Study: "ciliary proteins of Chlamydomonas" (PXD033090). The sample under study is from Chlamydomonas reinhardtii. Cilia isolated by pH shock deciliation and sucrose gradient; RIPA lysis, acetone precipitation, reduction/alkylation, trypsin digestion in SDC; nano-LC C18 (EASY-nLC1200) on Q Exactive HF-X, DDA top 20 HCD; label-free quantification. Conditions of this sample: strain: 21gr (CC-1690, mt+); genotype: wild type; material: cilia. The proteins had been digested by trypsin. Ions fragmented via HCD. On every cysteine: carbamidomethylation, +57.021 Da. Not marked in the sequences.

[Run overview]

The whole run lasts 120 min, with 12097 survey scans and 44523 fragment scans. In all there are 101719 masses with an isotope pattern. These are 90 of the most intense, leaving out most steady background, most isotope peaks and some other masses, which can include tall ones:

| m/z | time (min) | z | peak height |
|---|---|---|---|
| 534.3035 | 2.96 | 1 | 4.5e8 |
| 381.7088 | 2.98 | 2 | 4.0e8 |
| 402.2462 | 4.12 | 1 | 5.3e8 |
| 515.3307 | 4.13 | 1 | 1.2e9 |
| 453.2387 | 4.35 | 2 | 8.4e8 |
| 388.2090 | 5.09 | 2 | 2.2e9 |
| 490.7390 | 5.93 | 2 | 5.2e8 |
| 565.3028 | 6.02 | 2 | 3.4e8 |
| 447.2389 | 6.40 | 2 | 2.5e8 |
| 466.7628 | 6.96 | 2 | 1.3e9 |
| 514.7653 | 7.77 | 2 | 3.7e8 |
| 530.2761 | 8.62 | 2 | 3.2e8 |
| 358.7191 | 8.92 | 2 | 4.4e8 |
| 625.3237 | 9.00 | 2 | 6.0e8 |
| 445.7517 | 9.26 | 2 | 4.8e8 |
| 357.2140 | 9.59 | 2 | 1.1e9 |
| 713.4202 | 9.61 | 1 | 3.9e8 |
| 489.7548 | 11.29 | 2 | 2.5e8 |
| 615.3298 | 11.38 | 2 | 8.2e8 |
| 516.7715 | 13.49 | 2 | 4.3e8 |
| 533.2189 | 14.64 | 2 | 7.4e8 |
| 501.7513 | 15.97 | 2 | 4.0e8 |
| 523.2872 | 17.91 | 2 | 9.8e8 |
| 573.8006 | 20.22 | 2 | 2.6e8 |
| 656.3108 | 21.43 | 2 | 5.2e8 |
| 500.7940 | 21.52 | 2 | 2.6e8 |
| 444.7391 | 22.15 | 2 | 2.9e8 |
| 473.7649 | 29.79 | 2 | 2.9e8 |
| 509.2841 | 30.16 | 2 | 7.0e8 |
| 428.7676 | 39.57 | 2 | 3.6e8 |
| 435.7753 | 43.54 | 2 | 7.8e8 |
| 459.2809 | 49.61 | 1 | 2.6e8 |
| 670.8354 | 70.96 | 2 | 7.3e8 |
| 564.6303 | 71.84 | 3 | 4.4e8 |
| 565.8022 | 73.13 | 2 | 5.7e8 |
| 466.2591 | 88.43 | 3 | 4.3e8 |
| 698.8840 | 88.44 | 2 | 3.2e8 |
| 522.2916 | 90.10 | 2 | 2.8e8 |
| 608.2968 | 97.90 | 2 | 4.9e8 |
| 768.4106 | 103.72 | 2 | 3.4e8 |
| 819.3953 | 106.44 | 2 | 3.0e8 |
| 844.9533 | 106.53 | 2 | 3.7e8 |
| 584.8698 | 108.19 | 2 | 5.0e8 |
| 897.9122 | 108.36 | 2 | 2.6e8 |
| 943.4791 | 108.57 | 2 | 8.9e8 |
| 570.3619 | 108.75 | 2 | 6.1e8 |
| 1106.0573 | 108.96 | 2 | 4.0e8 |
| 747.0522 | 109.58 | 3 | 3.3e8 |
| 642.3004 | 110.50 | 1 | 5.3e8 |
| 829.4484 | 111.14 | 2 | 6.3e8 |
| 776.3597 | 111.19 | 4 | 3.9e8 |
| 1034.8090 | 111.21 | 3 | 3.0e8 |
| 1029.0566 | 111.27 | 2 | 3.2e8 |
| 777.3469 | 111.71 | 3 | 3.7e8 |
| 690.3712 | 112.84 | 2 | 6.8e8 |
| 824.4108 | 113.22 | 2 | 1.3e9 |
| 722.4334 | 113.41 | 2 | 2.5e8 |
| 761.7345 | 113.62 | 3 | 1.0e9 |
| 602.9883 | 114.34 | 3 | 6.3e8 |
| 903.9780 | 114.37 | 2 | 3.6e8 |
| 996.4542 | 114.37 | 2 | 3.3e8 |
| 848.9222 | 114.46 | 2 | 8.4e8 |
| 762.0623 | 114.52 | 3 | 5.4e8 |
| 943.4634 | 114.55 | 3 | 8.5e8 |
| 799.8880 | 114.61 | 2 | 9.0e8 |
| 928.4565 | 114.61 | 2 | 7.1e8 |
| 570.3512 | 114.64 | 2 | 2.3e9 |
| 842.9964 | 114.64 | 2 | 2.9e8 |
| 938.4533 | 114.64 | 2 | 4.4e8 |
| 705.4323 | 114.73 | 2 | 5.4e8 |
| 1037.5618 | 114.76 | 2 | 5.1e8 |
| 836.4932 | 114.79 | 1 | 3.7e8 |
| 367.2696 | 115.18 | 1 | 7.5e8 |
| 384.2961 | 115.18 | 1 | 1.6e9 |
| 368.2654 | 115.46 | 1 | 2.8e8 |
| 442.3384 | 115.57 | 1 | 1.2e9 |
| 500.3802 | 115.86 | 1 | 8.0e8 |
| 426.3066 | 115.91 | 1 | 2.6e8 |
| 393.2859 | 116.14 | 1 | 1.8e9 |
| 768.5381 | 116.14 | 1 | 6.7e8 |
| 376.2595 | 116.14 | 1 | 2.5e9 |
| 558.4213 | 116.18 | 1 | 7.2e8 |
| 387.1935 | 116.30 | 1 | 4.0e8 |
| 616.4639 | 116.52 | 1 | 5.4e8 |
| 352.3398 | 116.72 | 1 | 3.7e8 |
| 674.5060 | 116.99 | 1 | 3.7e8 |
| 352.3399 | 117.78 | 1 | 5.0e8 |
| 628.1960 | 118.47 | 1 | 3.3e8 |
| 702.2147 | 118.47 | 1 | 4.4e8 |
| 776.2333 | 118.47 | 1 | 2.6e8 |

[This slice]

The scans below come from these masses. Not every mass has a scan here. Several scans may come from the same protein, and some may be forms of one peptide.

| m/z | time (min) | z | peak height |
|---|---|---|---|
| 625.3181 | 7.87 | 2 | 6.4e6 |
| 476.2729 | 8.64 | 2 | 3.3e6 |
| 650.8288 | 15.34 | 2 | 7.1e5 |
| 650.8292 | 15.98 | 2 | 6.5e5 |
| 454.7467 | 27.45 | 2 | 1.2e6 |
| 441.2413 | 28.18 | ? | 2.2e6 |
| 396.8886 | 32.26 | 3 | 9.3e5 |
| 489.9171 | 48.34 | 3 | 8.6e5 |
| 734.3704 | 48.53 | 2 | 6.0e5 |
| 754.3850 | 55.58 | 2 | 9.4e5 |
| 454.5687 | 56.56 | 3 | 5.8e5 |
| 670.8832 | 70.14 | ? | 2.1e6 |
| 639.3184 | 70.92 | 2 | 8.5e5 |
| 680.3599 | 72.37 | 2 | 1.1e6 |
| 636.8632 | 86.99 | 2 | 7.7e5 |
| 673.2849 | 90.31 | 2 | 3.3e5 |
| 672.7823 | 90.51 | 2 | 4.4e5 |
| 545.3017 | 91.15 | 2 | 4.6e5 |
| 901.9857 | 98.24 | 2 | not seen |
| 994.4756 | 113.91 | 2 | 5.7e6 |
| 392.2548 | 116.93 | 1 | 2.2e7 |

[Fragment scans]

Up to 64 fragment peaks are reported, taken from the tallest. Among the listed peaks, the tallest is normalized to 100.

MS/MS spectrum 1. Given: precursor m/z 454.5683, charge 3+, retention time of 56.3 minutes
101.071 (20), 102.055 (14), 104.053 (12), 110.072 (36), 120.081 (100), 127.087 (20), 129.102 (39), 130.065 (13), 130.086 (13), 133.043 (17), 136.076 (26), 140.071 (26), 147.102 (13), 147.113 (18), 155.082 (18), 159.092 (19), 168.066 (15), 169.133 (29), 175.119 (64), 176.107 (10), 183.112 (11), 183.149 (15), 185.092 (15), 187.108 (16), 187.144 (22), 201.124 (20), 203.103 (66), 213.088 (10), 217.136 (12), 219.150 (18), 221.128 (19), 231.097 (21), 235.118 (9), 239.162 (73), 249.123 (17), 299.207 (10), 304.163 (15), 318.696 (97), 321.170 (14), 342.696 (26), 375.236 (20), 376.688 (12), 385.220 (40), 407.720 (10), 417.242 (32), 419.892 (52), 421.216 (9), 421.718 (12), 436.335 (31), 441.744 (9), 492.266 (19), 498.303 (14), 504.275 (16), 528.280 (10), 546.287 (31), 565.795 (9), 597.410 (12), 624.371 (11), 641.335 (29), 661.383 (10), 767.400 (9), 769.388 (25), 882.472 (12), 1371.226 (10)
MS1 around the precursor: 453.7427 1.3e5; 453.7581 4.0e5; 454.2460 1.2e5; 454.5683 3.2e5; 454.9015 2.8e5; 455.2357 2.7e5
Peak labels: imm(Q) 101.071 | imm(E) 102.055 | imm(H) 110.072 | imm(F) 120.081 | y1 175.119 | a2 203.103 | b2-H2O 213.088 | b2 231.097 | y5²⁺ 321.170 | y3 375.236 | y6-NH3²⁺ 376.688 | y7²⁺ 441.744 | y8²⁺ 492.266 | y4 504.275 | y9²⁺ 565.795 | y5 641.335 | y6 769.388 | y7 882.472
Best hit: TEFTLQHELSR selected as M+1
Chance of being right: 0.99
Protein: Flagellar associated protein (CHLRE_02g077600v5, A0A2K3E0D7)

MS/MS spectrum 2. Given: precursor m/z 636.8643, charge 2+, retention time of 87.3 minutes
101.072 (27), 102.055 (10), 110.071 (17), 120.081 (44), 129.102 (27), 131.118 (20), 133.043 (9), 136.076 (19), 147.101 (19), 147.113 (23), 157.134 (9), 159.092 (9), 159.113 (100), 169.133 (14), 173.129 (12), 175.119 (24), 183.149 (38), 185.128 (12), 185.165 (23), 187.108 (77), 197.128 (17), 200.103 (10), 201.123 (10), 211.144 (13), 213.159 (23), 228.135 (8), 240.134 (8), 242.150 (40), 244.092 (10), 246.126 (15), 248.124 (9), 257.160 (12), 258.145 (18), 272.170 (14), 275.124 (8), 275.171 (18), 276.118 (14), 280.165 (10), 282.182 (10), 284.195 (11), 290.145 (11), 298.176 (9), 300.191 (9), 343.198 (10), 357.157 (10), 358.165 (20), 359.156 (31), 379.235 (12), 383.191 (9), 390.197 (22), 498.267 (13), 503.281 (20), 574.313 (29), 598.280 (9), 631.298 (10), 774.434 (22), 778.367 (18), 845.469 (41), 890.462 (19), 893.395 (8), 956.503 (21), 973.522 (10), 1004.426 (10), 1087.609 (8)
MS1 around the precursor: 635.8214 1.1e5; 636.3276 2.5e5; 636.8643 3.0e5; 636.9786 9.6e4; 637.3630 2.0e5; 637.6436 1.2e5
Peak labels: imm(Q) 101.072 | y1-H2O 129.102 | y1 147.113 | a2 159.113 | b2 187.108 | y2-H2O 257.160 | y2-NH3 258.145 | y2 275.171 | b3-H2O 282.182 | b3 300.191 | ASLA internal 343.198 | y3 390.197 | y4 503.281 | y5 574.313 | y7 774.434 | y8 845.469 | y9-NH3 956.503 | y9 973.522
Best hit: SVLQASLALDQK
Chance of being right: 0.99
Protein: Flagellar associated protein (CHLRE_02g077600v5, A0A2K3E0D7)

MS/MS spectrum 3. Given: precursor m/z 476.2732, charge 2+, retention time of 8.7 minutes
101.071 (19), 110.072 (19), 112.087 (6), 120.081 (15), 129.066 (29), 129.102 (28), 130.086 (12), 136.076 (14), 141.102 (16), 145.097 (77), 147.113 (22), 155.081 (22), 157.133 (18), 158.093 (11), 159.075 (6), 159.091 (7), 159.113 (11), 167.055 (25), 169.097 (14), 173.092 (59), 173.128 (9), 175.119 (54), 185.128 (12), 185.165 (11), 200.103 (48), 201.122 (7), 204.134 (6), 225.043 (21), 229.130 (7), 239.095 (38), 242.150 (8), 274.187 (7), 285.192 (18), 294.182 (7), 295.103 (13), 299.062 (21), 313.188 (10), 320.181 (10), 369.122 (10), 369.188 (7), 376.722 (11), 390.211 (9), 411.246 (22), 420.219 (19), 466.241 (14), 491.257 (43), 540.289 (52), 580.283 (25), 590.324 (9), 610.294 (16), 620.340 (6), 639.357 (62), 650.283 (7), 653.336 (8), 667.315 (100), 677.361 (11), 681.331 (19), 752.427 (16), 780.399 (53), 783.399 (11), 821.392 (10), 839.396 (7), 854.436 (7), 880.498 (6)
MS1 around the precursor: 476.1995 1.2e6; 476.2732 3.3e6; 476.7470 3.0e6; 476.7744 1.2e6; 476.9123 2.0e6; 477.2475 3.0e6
Peak labels: a2 101.071 | imm(H) 110.072 | imm(R-NH3) 112.087 | b2 129.066 | y1-NH3 158.093 | y1 175.119 | b3 200.103 | GAL internal 242.150 | y2 274.187 | a4 285.192 | b4 313.188 | y5²⁺ 320.181 | y6²⁺ 376.722 | y3 411.246 | y4 540.289 | y5 639.357 | y8 880.498
Best hit: AGALVEHVR
Chance of being right: 0.99
Protein: Flagellar associated protein (CHLRE_02g077600v5, A0A2K3E0D7)

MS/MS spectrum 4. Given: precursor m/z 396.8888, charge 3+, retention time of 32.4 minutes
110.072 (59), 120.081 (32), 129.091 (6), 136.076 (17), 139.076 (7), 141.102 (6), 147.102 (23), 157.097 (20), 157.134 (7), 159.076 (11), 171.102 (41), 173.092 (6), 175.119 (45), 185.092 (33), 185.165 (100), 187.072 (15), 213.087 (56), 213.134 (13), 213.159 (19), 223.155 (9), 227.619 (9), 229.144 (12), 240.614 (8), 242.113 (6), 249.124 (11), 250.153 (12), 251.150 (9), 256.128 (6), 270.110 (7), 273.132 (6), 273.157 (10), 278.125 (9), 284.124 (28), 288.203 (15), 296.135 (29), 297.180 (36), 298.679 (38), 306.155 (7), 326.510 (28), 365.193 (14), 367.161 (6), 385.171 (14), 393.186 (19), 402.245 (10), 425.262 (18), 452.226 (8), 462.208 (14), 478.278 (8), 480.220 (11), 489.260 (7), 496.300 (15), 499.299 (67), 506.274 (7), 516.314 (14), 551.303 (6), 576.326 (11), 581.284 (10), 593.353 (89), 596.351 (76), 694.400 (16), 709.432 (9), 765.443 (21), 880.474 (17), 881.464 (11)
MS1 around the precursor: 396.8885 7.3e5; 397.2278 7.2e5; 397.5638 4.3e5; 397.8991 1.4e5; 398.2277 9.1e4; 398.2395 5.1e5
Peak labels: imm(H) 110.072 | a2 157.097 | y1 175.119 | b2 185.092 | b5²⁺ 240.614 | y4²⁺ 250.153 | PSA internal 256.128 | SAH-H2O internal 278.125 | SAH internal 296.135 | y5²⁺ 298.679 | PSAH internal 393.186 | y3 402.245 | a5 452.226 | b5-H2O 462.208 | b5 480.220 | y4 499.299 | PSAHL internal 506.274 | y5 596.351 | y6 709.432
Best hit: SPSAHLPPLNR
Chance of being right: 0.98
Protein: Flagellar associated protein (CHLRE_02g077600v5, A0A2K3E0D7)
Looks chimeric with: LVPDATPAHIR (3+, m/z 397.23): b2 213.159 | y2 288.203 | y3 425.262 | y4 496.300 | y5 593.353 | y6 694.400

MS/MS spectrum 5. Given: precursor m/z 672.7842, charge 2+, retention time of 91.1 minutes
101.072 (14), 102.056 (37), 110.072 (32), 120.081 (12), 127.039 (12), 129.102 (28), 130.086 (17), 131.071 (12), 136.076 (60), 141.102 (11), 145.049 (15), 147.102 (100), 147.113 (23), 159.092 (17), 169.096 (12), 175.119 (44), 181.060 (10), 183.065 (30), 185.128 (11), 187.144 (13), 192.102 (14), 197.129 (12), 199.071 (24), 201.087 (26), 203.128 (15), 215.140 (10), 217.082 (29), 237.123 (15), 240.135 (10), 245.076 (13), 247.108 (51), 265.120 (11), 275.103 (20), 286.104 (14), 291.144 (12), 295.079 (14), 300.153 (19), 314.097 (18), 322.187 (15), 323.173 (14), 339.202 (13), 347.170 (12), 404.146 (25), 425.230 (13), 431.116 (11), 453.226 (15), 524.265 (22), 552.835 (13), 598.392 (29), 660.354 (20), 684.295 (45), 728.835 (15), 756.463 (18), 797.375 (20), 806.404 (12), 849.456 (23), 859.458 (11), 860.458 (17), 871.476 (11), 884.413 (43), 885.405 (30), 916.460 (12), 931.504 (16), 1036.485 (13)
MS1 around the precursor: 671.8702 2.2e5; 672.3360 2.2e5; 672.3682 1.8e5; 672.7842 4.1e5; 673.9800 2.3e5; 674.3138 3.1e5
Peak labels: a1 102.056 | imm(F) 120.081 | y1 175.119 | a2 217.082 | b2 245.076 | b3-H2O 314.097 | y2 322.187 | y3 453.226 | y4 524.265 | y5 684.295 | y6 797.375 | y7 884.413
Best hit: EDSESLCAMFR
Chance of being right: 0.99
Protein: Flagellar associated protein (CHLRE_02g077600v5, A0A2K3E0D7)

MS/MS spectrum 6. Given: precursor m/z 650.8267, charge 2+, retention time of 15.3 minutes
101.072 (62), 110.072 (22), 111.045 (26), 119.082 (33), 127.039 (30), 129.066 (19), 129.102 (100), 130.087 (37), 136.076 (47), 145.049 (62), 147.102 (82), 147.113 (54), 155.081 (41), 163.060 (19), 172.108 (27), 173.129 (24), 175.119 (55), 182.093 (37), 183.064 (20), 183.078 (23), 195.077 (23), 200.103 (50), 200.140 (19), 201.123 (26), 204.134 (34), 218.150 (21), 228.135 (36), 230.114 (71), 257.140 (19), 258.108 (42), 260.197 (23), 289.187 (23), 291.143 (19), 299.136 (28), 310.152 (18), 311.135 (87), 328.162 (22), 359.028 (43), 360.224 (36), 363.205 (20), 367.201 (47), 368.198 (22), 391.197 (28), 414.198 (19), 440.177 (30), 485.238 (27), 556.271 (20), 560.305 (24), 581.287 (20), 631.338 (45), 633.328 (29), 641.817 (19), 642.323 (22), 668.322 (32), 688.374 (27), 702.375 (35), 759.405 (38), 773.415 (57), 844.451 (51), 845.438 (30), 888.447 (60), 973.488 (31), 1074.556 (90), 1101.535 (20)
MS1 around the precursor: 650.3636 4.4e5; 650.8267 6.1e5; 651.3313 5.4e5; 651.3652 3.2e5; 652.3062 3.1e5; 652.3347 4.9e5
Peak labels: a1 101.072 | y1-H2O 129.102 | y1-NH3 130.087 | y1 147.113 | a2 172.108 | b2-H2O 182.093 | b2-NH3 183.078 | b2 200.103 | y2-H2O 200.140 | y2-NH3 201.123 | y2 218.150 | y3 289.187 | b3-H2O 310.152 | b3-NH3 311.135 | b3 328.162 | y4 360.224 | b4-NH3 440.177 | y6 560.305 | y7 631.338 | precursor-H2O²⁺ 641.817 | precursor-NH3²⁺ 642.323 | y8 702.375 | y9 773.415 | y10 844.451 | y11 973.488
Best hit: QAQEAAAAAEAAAK
Chance of being right: 0.99
Protein: Flagellar associated protein (CHLRE_02g077600v5, A0A2K3E0D7)

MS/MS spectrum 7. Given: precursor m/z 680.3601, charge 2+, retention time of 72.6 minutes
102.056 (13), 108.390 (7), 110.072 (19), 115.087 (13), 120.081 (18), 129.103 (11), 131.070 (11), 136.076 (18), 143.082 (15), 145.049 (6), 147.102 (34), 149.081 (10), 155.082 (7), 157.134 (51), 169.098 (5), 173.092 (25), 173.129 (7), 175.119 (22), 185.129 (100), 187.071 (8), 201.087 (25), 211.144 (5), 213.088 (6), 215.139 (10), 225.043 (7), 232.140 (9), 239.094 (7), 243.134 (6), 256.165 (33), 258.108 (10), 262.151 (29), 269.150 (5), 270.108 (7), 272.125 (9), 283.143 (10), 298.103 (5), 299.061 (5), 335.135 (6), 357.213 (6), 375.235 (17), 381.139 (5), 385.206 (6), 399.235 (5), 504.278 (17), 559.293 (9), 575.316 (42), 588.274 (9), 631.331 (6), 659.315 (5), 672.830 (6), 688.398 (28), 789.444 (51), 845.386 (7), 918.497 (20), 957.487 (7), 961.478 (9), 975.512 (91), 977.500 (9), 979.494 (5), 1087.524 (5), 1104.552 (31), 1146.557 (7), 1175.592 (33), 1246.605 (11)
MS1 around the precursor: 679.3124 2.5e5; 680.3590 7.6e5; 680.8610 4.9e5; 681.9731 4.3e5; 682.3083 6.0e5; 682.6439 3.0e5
Peak labels: imm(E) 102.056 | AA-CO internal 115.087 | AA internal 143.082 | a2 157.134 | AE-CO internal 173.092 | y1 175.119 | b2 185.129 | EG internal 187.071 | AE internal 201.087 | TL internal 215.139 | EI internal 243.134 | b3 256.165 | AEG internal 258.108 | y2 262.151 | AAE internal 272.125 | a4 357.213 | y3 375.235 | b4 385.206 | y4 504.278 | y5 575.316 | y6 688.398 | y7 789.444 | y8 918.497 | y9 975.512 | y10-NH3 1087.524 | y10 1104.552 | y11 1175.592
Best hit: LAAEGETLAEISR
Chance of being right: 0.99
Protein: Flagellar associated protein (CHLRE_02g077600v5, A0A2K3E0D7)

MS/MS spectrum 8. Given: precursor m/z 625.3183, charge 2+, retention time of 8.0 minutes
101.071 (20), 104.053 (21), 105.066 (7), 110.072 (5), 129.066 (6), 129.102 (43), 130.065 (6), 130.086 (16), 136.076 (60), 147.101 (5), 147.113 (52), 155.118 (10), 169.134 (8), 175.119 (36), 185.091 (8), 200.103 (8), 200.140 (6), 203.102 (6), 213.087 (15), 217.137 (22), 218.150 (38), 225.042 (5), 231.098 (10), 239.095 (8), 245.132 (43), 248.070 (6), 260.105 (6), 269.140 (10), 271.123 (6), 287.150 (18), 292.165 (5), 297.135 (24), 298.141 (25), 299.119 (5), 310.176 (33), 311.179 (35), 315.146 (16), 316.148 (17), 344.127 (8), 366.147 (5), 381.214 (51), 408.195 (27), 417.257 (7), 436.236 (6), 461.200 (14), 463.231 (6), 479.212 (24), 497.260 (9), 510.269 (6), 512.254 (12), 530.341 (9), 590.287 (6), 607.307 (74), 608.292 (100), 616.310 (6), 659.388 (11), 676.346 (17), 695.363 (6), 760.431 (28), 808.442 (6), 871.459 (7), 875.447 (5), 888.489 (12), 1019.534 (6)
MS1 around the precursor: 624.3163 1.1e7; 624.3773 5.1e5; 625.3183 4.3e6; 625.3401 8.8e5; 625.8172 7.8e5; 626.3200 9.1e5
Peak labels: imm(Q) 101.071 | imm(M) 104.053 | y1 175.119 | a2 203.102 | b2-H2O 213.087 | b2 231.098 | b3-H2O 344.127 | y3 417.257 | y7-NH3²⁺ 436.236 | y8²⁺ 510.269 | y4 530.341 | precursor-H2O²⁺ 616.310 | y5 659.388 | y6 760.431 | y7-NH3 871.459 | y7 888.489 | y8 1019.534
Best hit: ETMQTEINKR
Chance of being right: 0.99
Protein: Flagellar associated protein (CHLRE_02g077600v5, A0A2K3E0D7)

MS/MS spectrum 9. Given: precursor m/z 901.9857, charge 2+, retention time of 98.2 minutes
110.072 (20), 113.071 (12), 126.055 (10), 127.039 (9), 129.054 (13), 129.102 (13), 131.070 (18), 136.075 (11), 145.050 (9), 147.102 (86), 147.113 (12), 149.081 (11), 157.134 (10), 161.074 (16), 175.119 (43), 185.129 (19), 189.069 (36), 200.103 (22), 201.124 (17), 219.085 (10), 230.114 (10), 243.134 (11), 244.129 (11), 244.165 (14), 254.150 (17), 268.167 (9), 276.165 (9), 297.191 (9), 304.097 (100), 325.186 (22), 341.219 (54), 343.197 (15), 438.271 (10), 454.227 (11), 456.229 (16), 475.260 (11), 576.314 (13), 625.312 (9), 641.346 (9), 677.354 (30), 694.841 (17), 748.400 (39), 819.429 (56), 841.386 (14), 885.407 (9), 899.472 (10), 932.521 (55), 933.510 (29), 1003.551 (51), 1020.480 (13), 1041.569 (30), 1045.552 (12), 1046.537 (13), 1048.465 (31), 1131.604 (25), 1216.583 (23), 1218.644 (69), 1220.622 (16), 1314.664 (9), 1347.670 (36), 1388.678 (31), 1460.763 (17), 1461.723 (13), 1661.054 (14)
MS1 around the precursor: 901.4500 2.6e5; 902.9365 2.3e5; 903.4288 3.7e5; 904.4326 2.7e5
Peak labels: a2 157.134 | y1 175.119 | b2 185.129 | AGT internal 230.114 | AAT internal 244.129 | y2 276.165 | b4-H2O 325.186 | b4 343.197 | b5-H2O 438.271 | y4 475.260 | y5 576.314 | y6 677.354 | y7 748.400 | y8 819.429 | y9 932.521 | y10 1003.551 | y11 1131.604 | y12 1218.644 | y13 1347.670 | y14 1460.763
Best hit: LAGTLESQALAATTAQTR
Chance of being right: 0.99
Protein: Flagellar associated protein (CHLRE_02g077600v5, A0A2K3E0D7)

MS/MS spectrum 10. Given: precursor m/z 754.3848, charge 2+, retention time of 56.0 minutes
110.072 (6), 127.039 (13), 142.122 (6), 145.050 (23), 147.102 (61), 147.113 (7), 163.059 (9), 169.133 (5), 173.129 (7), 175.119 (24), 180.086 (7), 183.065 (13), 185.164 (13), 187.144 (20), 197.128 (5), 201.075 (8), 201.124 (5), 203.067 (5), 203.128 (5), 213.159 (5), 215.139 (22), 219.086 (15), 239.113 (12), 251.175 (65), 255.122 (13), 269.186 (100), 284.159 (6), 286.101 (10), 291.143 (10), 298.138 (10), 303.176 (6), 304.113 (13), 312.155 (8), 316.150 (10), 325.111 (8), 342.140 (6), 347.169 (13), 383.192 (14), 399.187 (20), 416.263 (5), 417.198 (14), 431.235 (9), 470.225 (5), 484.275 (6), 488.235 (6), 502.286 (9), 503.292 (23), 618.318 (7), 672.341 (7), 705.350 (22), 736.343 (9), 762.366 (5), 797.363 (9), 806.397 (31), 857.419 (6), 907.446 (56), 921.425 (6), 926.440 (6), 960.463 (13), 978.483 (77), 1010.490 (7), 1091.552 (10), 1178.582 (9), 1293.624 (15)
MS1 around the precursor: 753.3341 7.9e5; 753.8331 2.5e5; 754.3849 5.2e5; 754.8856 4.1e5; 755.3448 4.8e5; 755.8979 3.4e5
Peak labels: y1 175.119 | a2 187.144 | b2-H2O 197.128 | b2 215.139 | TDS-H2O internal 286.101 | DSL-H2O internal 298.138 | y2 303.176 | TDS internal 304.113 | b3-H2O 312.155 | DSL internal 316.150 | b4-H2O 399.187 | y3 416.263 | b4 417.198 | y4 503.292 | y5 618.318 | y6 705.350 | y7 806.397 | y8 907.446 | y9-H2O 960.463 | y9 978.483 | y12 1293.624
Best hit: LTDSLATTSDSLQR
Chance of being right: 0.99
Protein: Flagellar associated protein (CHLRE_02g077600v5, A0A2K3E0D7)

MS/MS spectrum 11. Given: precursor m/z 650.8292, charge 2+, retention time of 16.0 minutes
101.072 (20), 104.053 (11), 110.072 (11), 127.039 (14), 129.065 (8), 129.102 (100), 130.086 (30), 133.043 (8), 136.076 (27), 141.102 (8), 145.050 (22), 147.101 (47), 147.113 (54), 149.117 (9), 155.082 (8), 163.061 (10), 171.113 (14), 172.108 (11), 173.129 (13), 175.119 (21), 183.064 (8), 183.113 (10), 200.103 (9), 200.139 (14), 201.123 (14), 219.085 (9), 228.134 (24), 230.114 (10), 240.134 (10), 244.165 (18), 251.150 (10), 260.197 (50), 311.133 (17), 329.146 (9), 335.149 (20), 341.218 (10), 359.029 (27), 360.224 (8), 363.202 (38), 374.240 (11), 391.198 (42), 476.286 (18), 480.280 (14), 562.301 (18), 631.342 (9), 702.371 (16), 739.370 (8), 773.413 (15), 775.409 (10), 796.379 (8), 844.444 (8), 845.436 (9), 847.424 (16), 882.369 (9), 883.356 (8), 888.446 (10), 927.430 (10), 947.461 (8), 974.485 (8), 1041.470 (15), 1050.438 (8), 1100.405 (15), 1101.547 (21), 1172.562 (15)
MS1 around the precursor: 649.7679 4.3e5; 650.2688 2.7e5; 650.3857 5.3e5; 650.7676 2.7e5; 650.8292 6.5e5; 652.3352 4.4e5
Same precursor as scan 6. Recurring here: that scan's b2, y1, y4, y7, y8, y9 and y10.
Peak labels: a1 101.072 | y1-H2O 129.102 | y1-NH3 130.086 | y1 147.113 | a2 172.108 | b2 200.103 | y2-H2O 200.139 | y2-NH3 201.123 | b3-NH3 311.133 | AQE internal 329.146 | y4 360.224 | y7 631.342 | y8 702.371 | y9 773.413 | y10 844.444 | y12 1101.547
Best hit: QAQEAAAAAEAAAK
Chance of being right: 0.99
Protein: Flagellar associated protein (CHLRE_02g077600v5, A0A2K3E0D7)

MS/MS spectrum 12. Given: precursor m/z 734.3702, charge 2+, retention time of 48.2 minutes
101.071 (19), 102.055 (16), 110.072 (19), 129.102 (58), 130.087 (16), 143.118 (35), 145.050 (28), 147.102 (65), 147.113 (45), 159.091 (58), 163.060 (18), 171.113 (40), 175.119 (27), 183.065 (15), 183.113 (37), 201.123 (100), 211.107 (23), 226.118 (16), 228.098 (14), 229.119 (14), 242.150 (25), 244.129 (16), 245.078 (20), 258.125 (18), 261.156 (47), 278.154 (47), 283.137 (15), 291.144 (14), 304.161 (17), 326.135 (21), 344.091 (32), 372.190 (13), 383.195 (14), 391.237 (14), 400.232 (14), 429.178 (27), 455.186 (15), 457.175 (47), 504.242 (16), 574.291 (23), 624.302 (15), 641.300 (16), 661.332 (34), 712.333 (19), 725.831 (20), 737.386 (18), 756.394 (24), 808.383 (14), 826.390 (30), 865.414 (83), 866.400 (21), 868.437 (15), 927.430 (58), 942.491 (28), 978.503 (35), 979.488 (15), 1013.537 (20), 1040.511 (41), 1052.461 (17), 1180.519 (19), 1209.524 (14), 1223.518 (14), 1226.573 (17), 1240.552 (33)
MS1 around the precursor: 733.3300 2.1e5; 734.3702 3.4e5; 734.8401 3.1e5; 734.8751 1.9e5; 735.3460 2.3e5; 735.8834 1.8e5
Peak labels: imm(E) 102.055 | imm(H) 110.072 | a2 143.118 | imm(W) 159.091 | b2 171.113 | y1 175.119 | b3 242.150 | y2 304.161 | y4 504.242 | y5 641.300 | y6 712.333 | y7 826.390 | y8 927.430 | y9 1040.511
Best hit: AVAWLTNAHAEER
Chance of being right: 0.99
Protein: Flagellar associated protein (CHLRE_02g077600v5, A0A2K3E0D7)

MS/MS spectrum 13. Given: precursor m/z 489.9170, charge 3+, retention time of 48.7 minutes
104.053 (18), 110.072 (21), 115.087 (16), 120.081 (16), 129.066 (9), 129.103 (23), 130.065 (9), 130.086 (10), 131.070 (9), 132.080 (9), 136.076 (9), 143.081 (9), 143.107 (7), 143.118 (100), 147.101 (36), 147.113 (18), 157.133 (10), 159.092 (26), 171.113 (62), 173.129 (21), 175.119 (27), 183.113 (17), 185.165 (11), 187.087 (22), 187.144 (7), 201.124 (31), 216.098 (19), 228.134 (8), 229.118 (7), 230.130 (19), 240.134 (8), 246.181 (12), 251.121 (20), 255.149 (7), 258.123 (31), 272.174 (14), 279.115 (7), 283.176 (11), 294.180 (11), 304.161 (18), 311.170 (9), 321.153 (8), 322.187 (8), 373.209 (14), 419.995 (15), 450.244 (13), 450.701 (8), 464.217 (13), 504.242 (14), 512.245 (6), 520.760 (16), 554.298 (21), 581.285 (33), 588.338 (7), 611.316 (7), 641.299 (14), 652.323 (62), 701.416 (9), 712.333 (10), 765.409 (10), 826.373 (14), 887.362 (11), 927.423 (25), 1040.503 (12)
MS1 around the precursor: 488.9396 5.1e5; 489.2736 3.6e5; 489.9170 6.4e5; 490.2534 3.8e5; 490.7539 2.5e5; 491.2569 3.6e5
Same neutral mass as scan 12, at another charge and at about the same time. The peaks in common include that scan's y1, y2, y4, y5, y6, y7, y8 and y9.
Peak labels: imm(H) 110.072 | a2 143.118 | imm(W) 159.092 | b2 171.113 | y1 175.119 | y2 304.161 | y5²⁺ 321.153 | y8²⁺ 464.217 | y4 504.242 | y9-NH3²⁺ 512.245 | y9²⁺ 520.760 | y5 641.299 | y6 712.333 | y7 826.373 | y8 927.423 | y9 1040.503
Best hit: AVAWLTNAHAEER
Chance of being right: 0.99
Protein: Flagellar associated protein (CHLRE_02g077600v5, A0A2K3E0D7)

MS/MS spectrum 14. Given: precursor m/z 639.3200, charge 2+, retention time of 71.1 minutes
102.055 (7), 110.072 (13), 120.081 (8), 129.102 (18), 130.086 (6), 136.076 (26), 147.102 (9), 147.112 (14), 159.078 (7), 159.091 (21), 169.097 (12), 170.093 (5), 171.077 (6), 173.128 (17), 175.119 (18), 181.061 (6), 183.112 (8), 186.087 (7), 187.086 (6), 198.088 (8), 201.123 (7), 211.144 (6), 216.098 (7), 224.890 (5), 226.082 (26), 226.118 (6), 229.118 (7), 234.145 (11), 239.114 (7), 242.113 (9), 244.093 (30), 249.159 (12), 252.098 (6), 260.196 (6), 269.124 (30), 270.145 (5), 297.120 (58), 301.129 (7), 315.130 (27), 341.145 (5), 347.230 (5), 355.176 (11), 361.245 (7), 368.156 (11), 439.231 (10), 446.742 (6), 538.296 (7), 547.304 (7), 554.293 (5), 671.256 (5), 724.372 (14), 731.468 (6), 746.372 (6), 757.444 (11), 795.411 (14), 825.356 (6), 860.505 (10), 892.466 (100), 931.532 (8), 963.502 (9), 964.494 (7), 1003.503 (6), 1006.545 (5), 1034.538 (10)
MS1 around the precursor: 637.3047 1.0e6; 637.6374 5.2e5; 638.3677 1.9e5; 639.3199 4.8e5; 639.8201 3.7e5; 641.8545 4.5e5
Peak labels: a1 102.055 | imm(Y) 136.076 | imm(W) 159.091 | AP internal 169.097 | VT-CO internal 173.128 | y1 175.119 | VT-H2O internal 183.112 | NA internal 186.087 | VT internal 201.123 | a2 216.098 | b2-H2O 226.082 | b2 244.093 | b3-H2O 297.120 | b3 315.130 | PAW internal 355.176 | b4-H2O 368.156 | y3 439.231 | y7²⁺ 446.742 | y4 538.296 | y5 724.372 | y6 795.411 | y7 892.466 | y8 963.502 | y9 1034.538
Best hit: ENAAPAWVTYR
Chance of being right: 0.99
Protein: Flagellar associated protein (CHLRE_02g077600v5, A0A2K3E0D7)

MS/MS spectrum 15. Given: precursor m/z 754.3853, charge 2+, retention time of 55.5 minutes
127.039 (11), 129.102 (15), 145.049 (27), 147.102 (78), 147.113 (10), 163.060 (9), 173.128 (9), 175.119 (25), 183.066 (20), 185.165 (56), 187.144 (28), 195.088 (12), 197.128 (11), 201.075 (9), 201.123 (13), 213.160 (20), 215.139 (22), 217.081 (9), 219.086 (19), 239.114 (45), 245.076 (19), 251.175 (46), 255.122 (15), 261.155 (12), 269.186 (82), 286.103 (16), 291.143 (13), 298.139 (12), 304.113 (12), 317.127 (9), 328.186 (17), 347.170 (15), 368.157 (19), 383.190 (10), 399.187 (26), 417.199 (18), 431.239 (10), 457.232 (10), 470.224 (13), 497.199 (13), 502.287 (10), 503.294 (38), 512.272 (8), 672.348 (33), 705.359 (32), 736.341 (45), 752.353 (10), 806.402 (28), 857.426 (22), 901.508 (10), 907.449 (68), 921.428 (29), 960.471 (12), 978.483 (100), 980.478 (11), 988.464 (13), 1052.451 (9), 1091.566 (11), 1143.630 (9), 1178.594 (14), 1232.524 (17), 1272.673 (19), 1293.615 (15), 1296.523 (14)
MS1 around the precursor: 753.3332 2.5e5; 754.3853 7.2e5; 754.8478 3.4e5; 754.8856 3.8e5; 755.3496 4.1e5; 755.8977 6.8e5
Same precursor as scan 10. Shared peaks include scan 10's b4, y1, y4, y6, y7, y8, y9 and y12.
Peak labels: y1 175.119 | a2 187.144 | b2-H2O 197.128 | b2 215.139 | TDS-H2O internal 286.103 | TDS internal 304.113 | b4-H2O 399.187 | b4 417.199 | y4 503.294 | b5-H2O 512.272 | y6 705.359 | y7 806.402 | y8 907.449 | y9-H2O 960.471 | y9 978.483 | y10 1091.566 | y11 1178.594 | y12 1293.615
Best hit: LTDSLATTSDSLQR
Chance of being right: 0.99
Protein: Flagellar associated protein (CHLRE_02g077600v5, A0A2K3E0D7)

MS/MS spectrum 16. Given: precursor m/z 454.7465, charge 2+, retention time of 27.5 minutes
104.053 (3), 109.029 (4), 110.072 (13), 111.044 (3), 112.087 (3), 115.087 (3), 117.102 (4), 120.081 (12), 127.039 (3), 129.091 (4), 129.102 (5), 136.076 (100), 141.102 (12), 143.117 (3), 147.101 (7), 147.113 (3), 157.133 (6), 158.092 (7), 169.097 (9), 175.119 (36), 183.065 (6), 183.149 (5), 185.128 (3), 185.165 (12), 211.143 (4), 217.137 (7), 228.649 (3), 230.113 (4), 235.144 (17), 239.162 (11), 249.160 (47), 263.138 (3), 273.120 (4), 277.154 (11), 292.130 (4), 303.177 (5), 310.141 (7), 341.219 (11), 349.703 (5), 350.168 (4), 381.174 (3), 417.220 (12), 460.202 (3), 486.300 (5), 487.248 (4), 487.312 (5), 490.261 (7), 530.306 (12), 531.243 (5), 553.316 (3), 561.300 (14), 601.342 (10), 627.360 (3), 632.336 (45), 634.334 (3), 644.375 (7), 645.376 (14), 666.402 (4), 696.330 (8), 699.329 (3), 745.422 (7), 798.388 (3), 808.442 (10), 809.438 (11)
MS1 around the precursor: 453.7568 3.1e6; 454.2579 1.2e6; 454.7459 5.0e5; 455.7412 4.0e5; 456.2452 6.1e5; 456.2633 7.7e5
Peak labels: imm(R-NH3) 112.087 | imm(Y) 136.076 | LA-CO internal 157.133 | y1-NH3 158.092 | y1 175.119 | LA internal 185.128 | AAS internal 230.113 | a2 249.160 | y2-NH3 273.120 | b2 277.154 | y4 490.261 | y5 561.300 | y6 632.336 | y7 745.422
Best hit: YLAASLDR
Chance of being right: 0.99
Protein: Flagellar associated protein (CHLRE_02g077600v5, A0A2K3E0D7)

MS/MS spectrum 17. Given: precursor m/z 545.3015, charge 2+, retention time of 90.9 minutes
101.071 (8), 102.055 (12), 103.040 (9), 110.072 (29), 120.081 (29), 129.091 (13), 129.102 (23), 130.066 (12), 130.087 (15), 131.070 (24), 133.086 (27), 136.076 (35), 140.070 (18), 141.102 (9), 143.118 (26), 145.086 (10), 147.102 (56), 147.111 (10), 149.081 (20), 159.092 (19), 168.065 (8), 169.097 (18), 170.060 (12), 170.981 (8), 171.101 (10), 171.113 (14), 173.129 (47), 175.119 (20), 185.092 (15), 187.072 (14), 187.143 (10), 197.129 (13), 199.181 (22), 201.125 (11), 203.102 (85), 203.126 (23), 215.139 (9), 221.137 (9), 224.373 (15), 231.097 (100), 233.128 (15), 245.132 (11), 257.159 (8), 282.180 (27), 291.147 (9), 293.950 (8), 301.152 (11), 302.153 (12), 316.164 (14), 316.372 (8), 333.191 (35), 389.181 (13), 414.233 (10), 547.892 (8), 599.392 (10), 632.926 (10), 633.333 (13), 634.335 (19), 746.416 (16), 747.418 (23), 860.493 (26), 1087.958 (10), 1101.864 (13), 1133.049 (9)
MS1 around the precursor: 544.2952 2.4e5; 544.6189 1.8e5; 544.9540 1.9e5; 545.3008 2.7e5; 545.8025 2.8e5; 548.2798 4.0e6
Peak labels: imm(E) 102.055 | y1-H2O 129.102 | y1-NH3 130.087 | y1 147.111 | imm(W) 159.092 | a2 203.102 | b2 231.097 | SNV internal 301.152 | y2-NH3 316.164 | y2 333.191 | LSNV internal 414.233 | y5 633.333 | y6 746.416
Best hit: TEILSNVWK
Chance of being right: 0.85
Protein: Flagellar associated protein (CHLRE_02g077600v5, A0A2K3E0D7)

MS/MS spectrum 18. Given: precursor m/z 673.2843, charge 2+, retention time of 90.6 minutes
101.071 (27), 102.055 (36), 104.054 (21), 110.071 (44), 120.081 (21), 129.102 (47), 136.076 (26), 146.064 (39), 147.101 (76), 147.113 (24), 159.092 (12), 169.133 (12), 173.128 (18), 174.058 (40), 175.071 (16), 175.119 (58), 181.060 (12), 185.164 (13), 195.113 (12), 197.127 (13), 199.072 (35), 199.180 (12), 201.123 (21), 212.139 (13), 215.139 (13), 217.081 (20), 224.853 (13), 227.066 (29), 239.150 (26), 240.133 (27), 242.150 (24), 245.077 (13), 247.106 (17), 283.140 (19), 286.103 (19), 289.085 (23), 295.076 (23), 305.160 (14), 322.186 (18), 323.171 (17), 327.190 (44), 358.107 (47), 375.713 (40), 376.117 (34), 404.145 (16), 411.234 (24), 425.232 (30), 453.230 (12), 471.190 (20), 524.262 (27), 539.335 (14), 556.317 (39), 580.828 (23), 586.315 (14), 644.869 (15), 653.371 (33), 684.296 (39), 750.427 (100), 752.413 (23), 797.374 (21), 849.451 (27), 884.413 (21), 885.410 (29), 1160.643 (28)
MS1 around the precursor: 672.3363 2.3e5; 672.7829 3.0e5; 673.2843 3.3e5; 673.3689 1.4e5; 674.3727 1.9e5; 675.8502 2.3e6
Peak labels: a1 102.055 | imm(M) 104.054 | imm(F) 120.081 | y1 175.119 | a2 217.081 | b2-H2O 227.066 | b2 245.077 | y2-NH3 305.160 | y2 322.186 | y3 453.230 | y4 524.262 | y5 684.296 | y6 797.374 | y7 884.413 | y7 13C 885.410
Best hit: EDSESLCAMFR selected as M+1
Chance of being right: 0.99
Protein: Flagellar associated protein (CHLRE_02g077600v5, A0A2K3E0D7)

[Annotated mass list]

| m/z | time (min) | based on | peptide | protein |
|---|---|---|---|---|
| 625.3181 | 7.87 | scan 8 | ETMQTEINKR | Flagellar associated protein (A0A2K3E0D7) |
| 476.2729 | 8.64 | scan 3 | AGALVEHVR | Flagellar associated protein (A0A2K3E0D7) |
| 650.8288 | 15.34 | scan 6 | QAQEAAAAAEAAAK | Flagellar associated protein (A0A2K3E0D7) |
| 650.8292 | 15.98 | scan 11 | QAQEAAAAAEAAAK | Flagellar associated protein (A0A2K3E0D7) |
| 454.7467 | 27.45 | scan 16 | YLAASLDR | Flagellar associated protein (A0A2K3E0D7) |
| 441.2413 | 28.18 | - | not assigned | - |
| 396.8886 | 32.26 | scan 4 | SPSAHLPPLNR | Flagellar associated protein (A0A2K3E0D7) |
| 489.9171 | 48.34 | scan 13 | AVAWLTNAHAEER | Flagellar associated protein (A0A2K3E0D7) |
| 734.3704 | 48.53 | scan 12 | AVAWLTNAHAEER | Flagellar associated protein (A0A2K3E0D7) |
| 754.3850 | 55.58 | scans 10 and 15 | LTDSLATTSDSLQR | Flagellar associated protein (A0A2K3E0D7) |
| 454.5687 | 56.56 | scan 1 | TEFTLQHELSR selected as M+1 | Flagellar associated protein (A0A2K3E0D7) |
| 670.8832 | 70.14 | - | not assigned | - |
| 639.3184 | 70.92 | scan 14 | ENAAPAWVTYR | Flagellar associated protein (A0A2K3E0D7) |
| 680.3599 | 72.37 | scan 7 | LAAEGETLAEISR | Flagellar associated protein (A0A2K3E0D7) |
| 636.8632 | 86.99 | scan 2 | SVLQASLALDQK | Flagellar associated protein (A0A2K3E0D7) |
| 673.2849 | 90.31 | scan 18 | EDSESLCAMFR selected as M+1 | Flagellar associated protein (A0A2K3E0D7) |
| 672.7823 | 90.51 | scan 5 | EDSESLCAMFR | Flagellar associated protein (A0A2K3E0D7) |
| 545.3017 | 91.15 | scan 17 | TEILSNVWK | Flagellar associated protein (A0A2K3E0D7) |
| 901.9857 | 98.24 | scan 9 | LAGTLESQALAATTAQTR | Flagellar associated protein (A0A2K3E0D7) |
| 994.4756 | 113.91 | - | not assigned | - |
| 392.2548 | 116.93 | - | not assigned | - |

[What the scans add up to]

- Scans 1, 2, 3, 4, 5, 6, 7, 8, 9, 10, 11, 12, 13, 14, 15, 16, 17 and 18: 14 peptides of Flagellar associated protein (CHLRE_02g077600v5, A0A2K3E0D7). These scans cover residues 52-62, 104-115, 221-229, 281-293, 373-381, 412-425, 624-637, 670-682, 864-873, 1104-1114, 1126-1143, 1285-1292, 1612-1622 and 1761-1771 of its 1939 residues.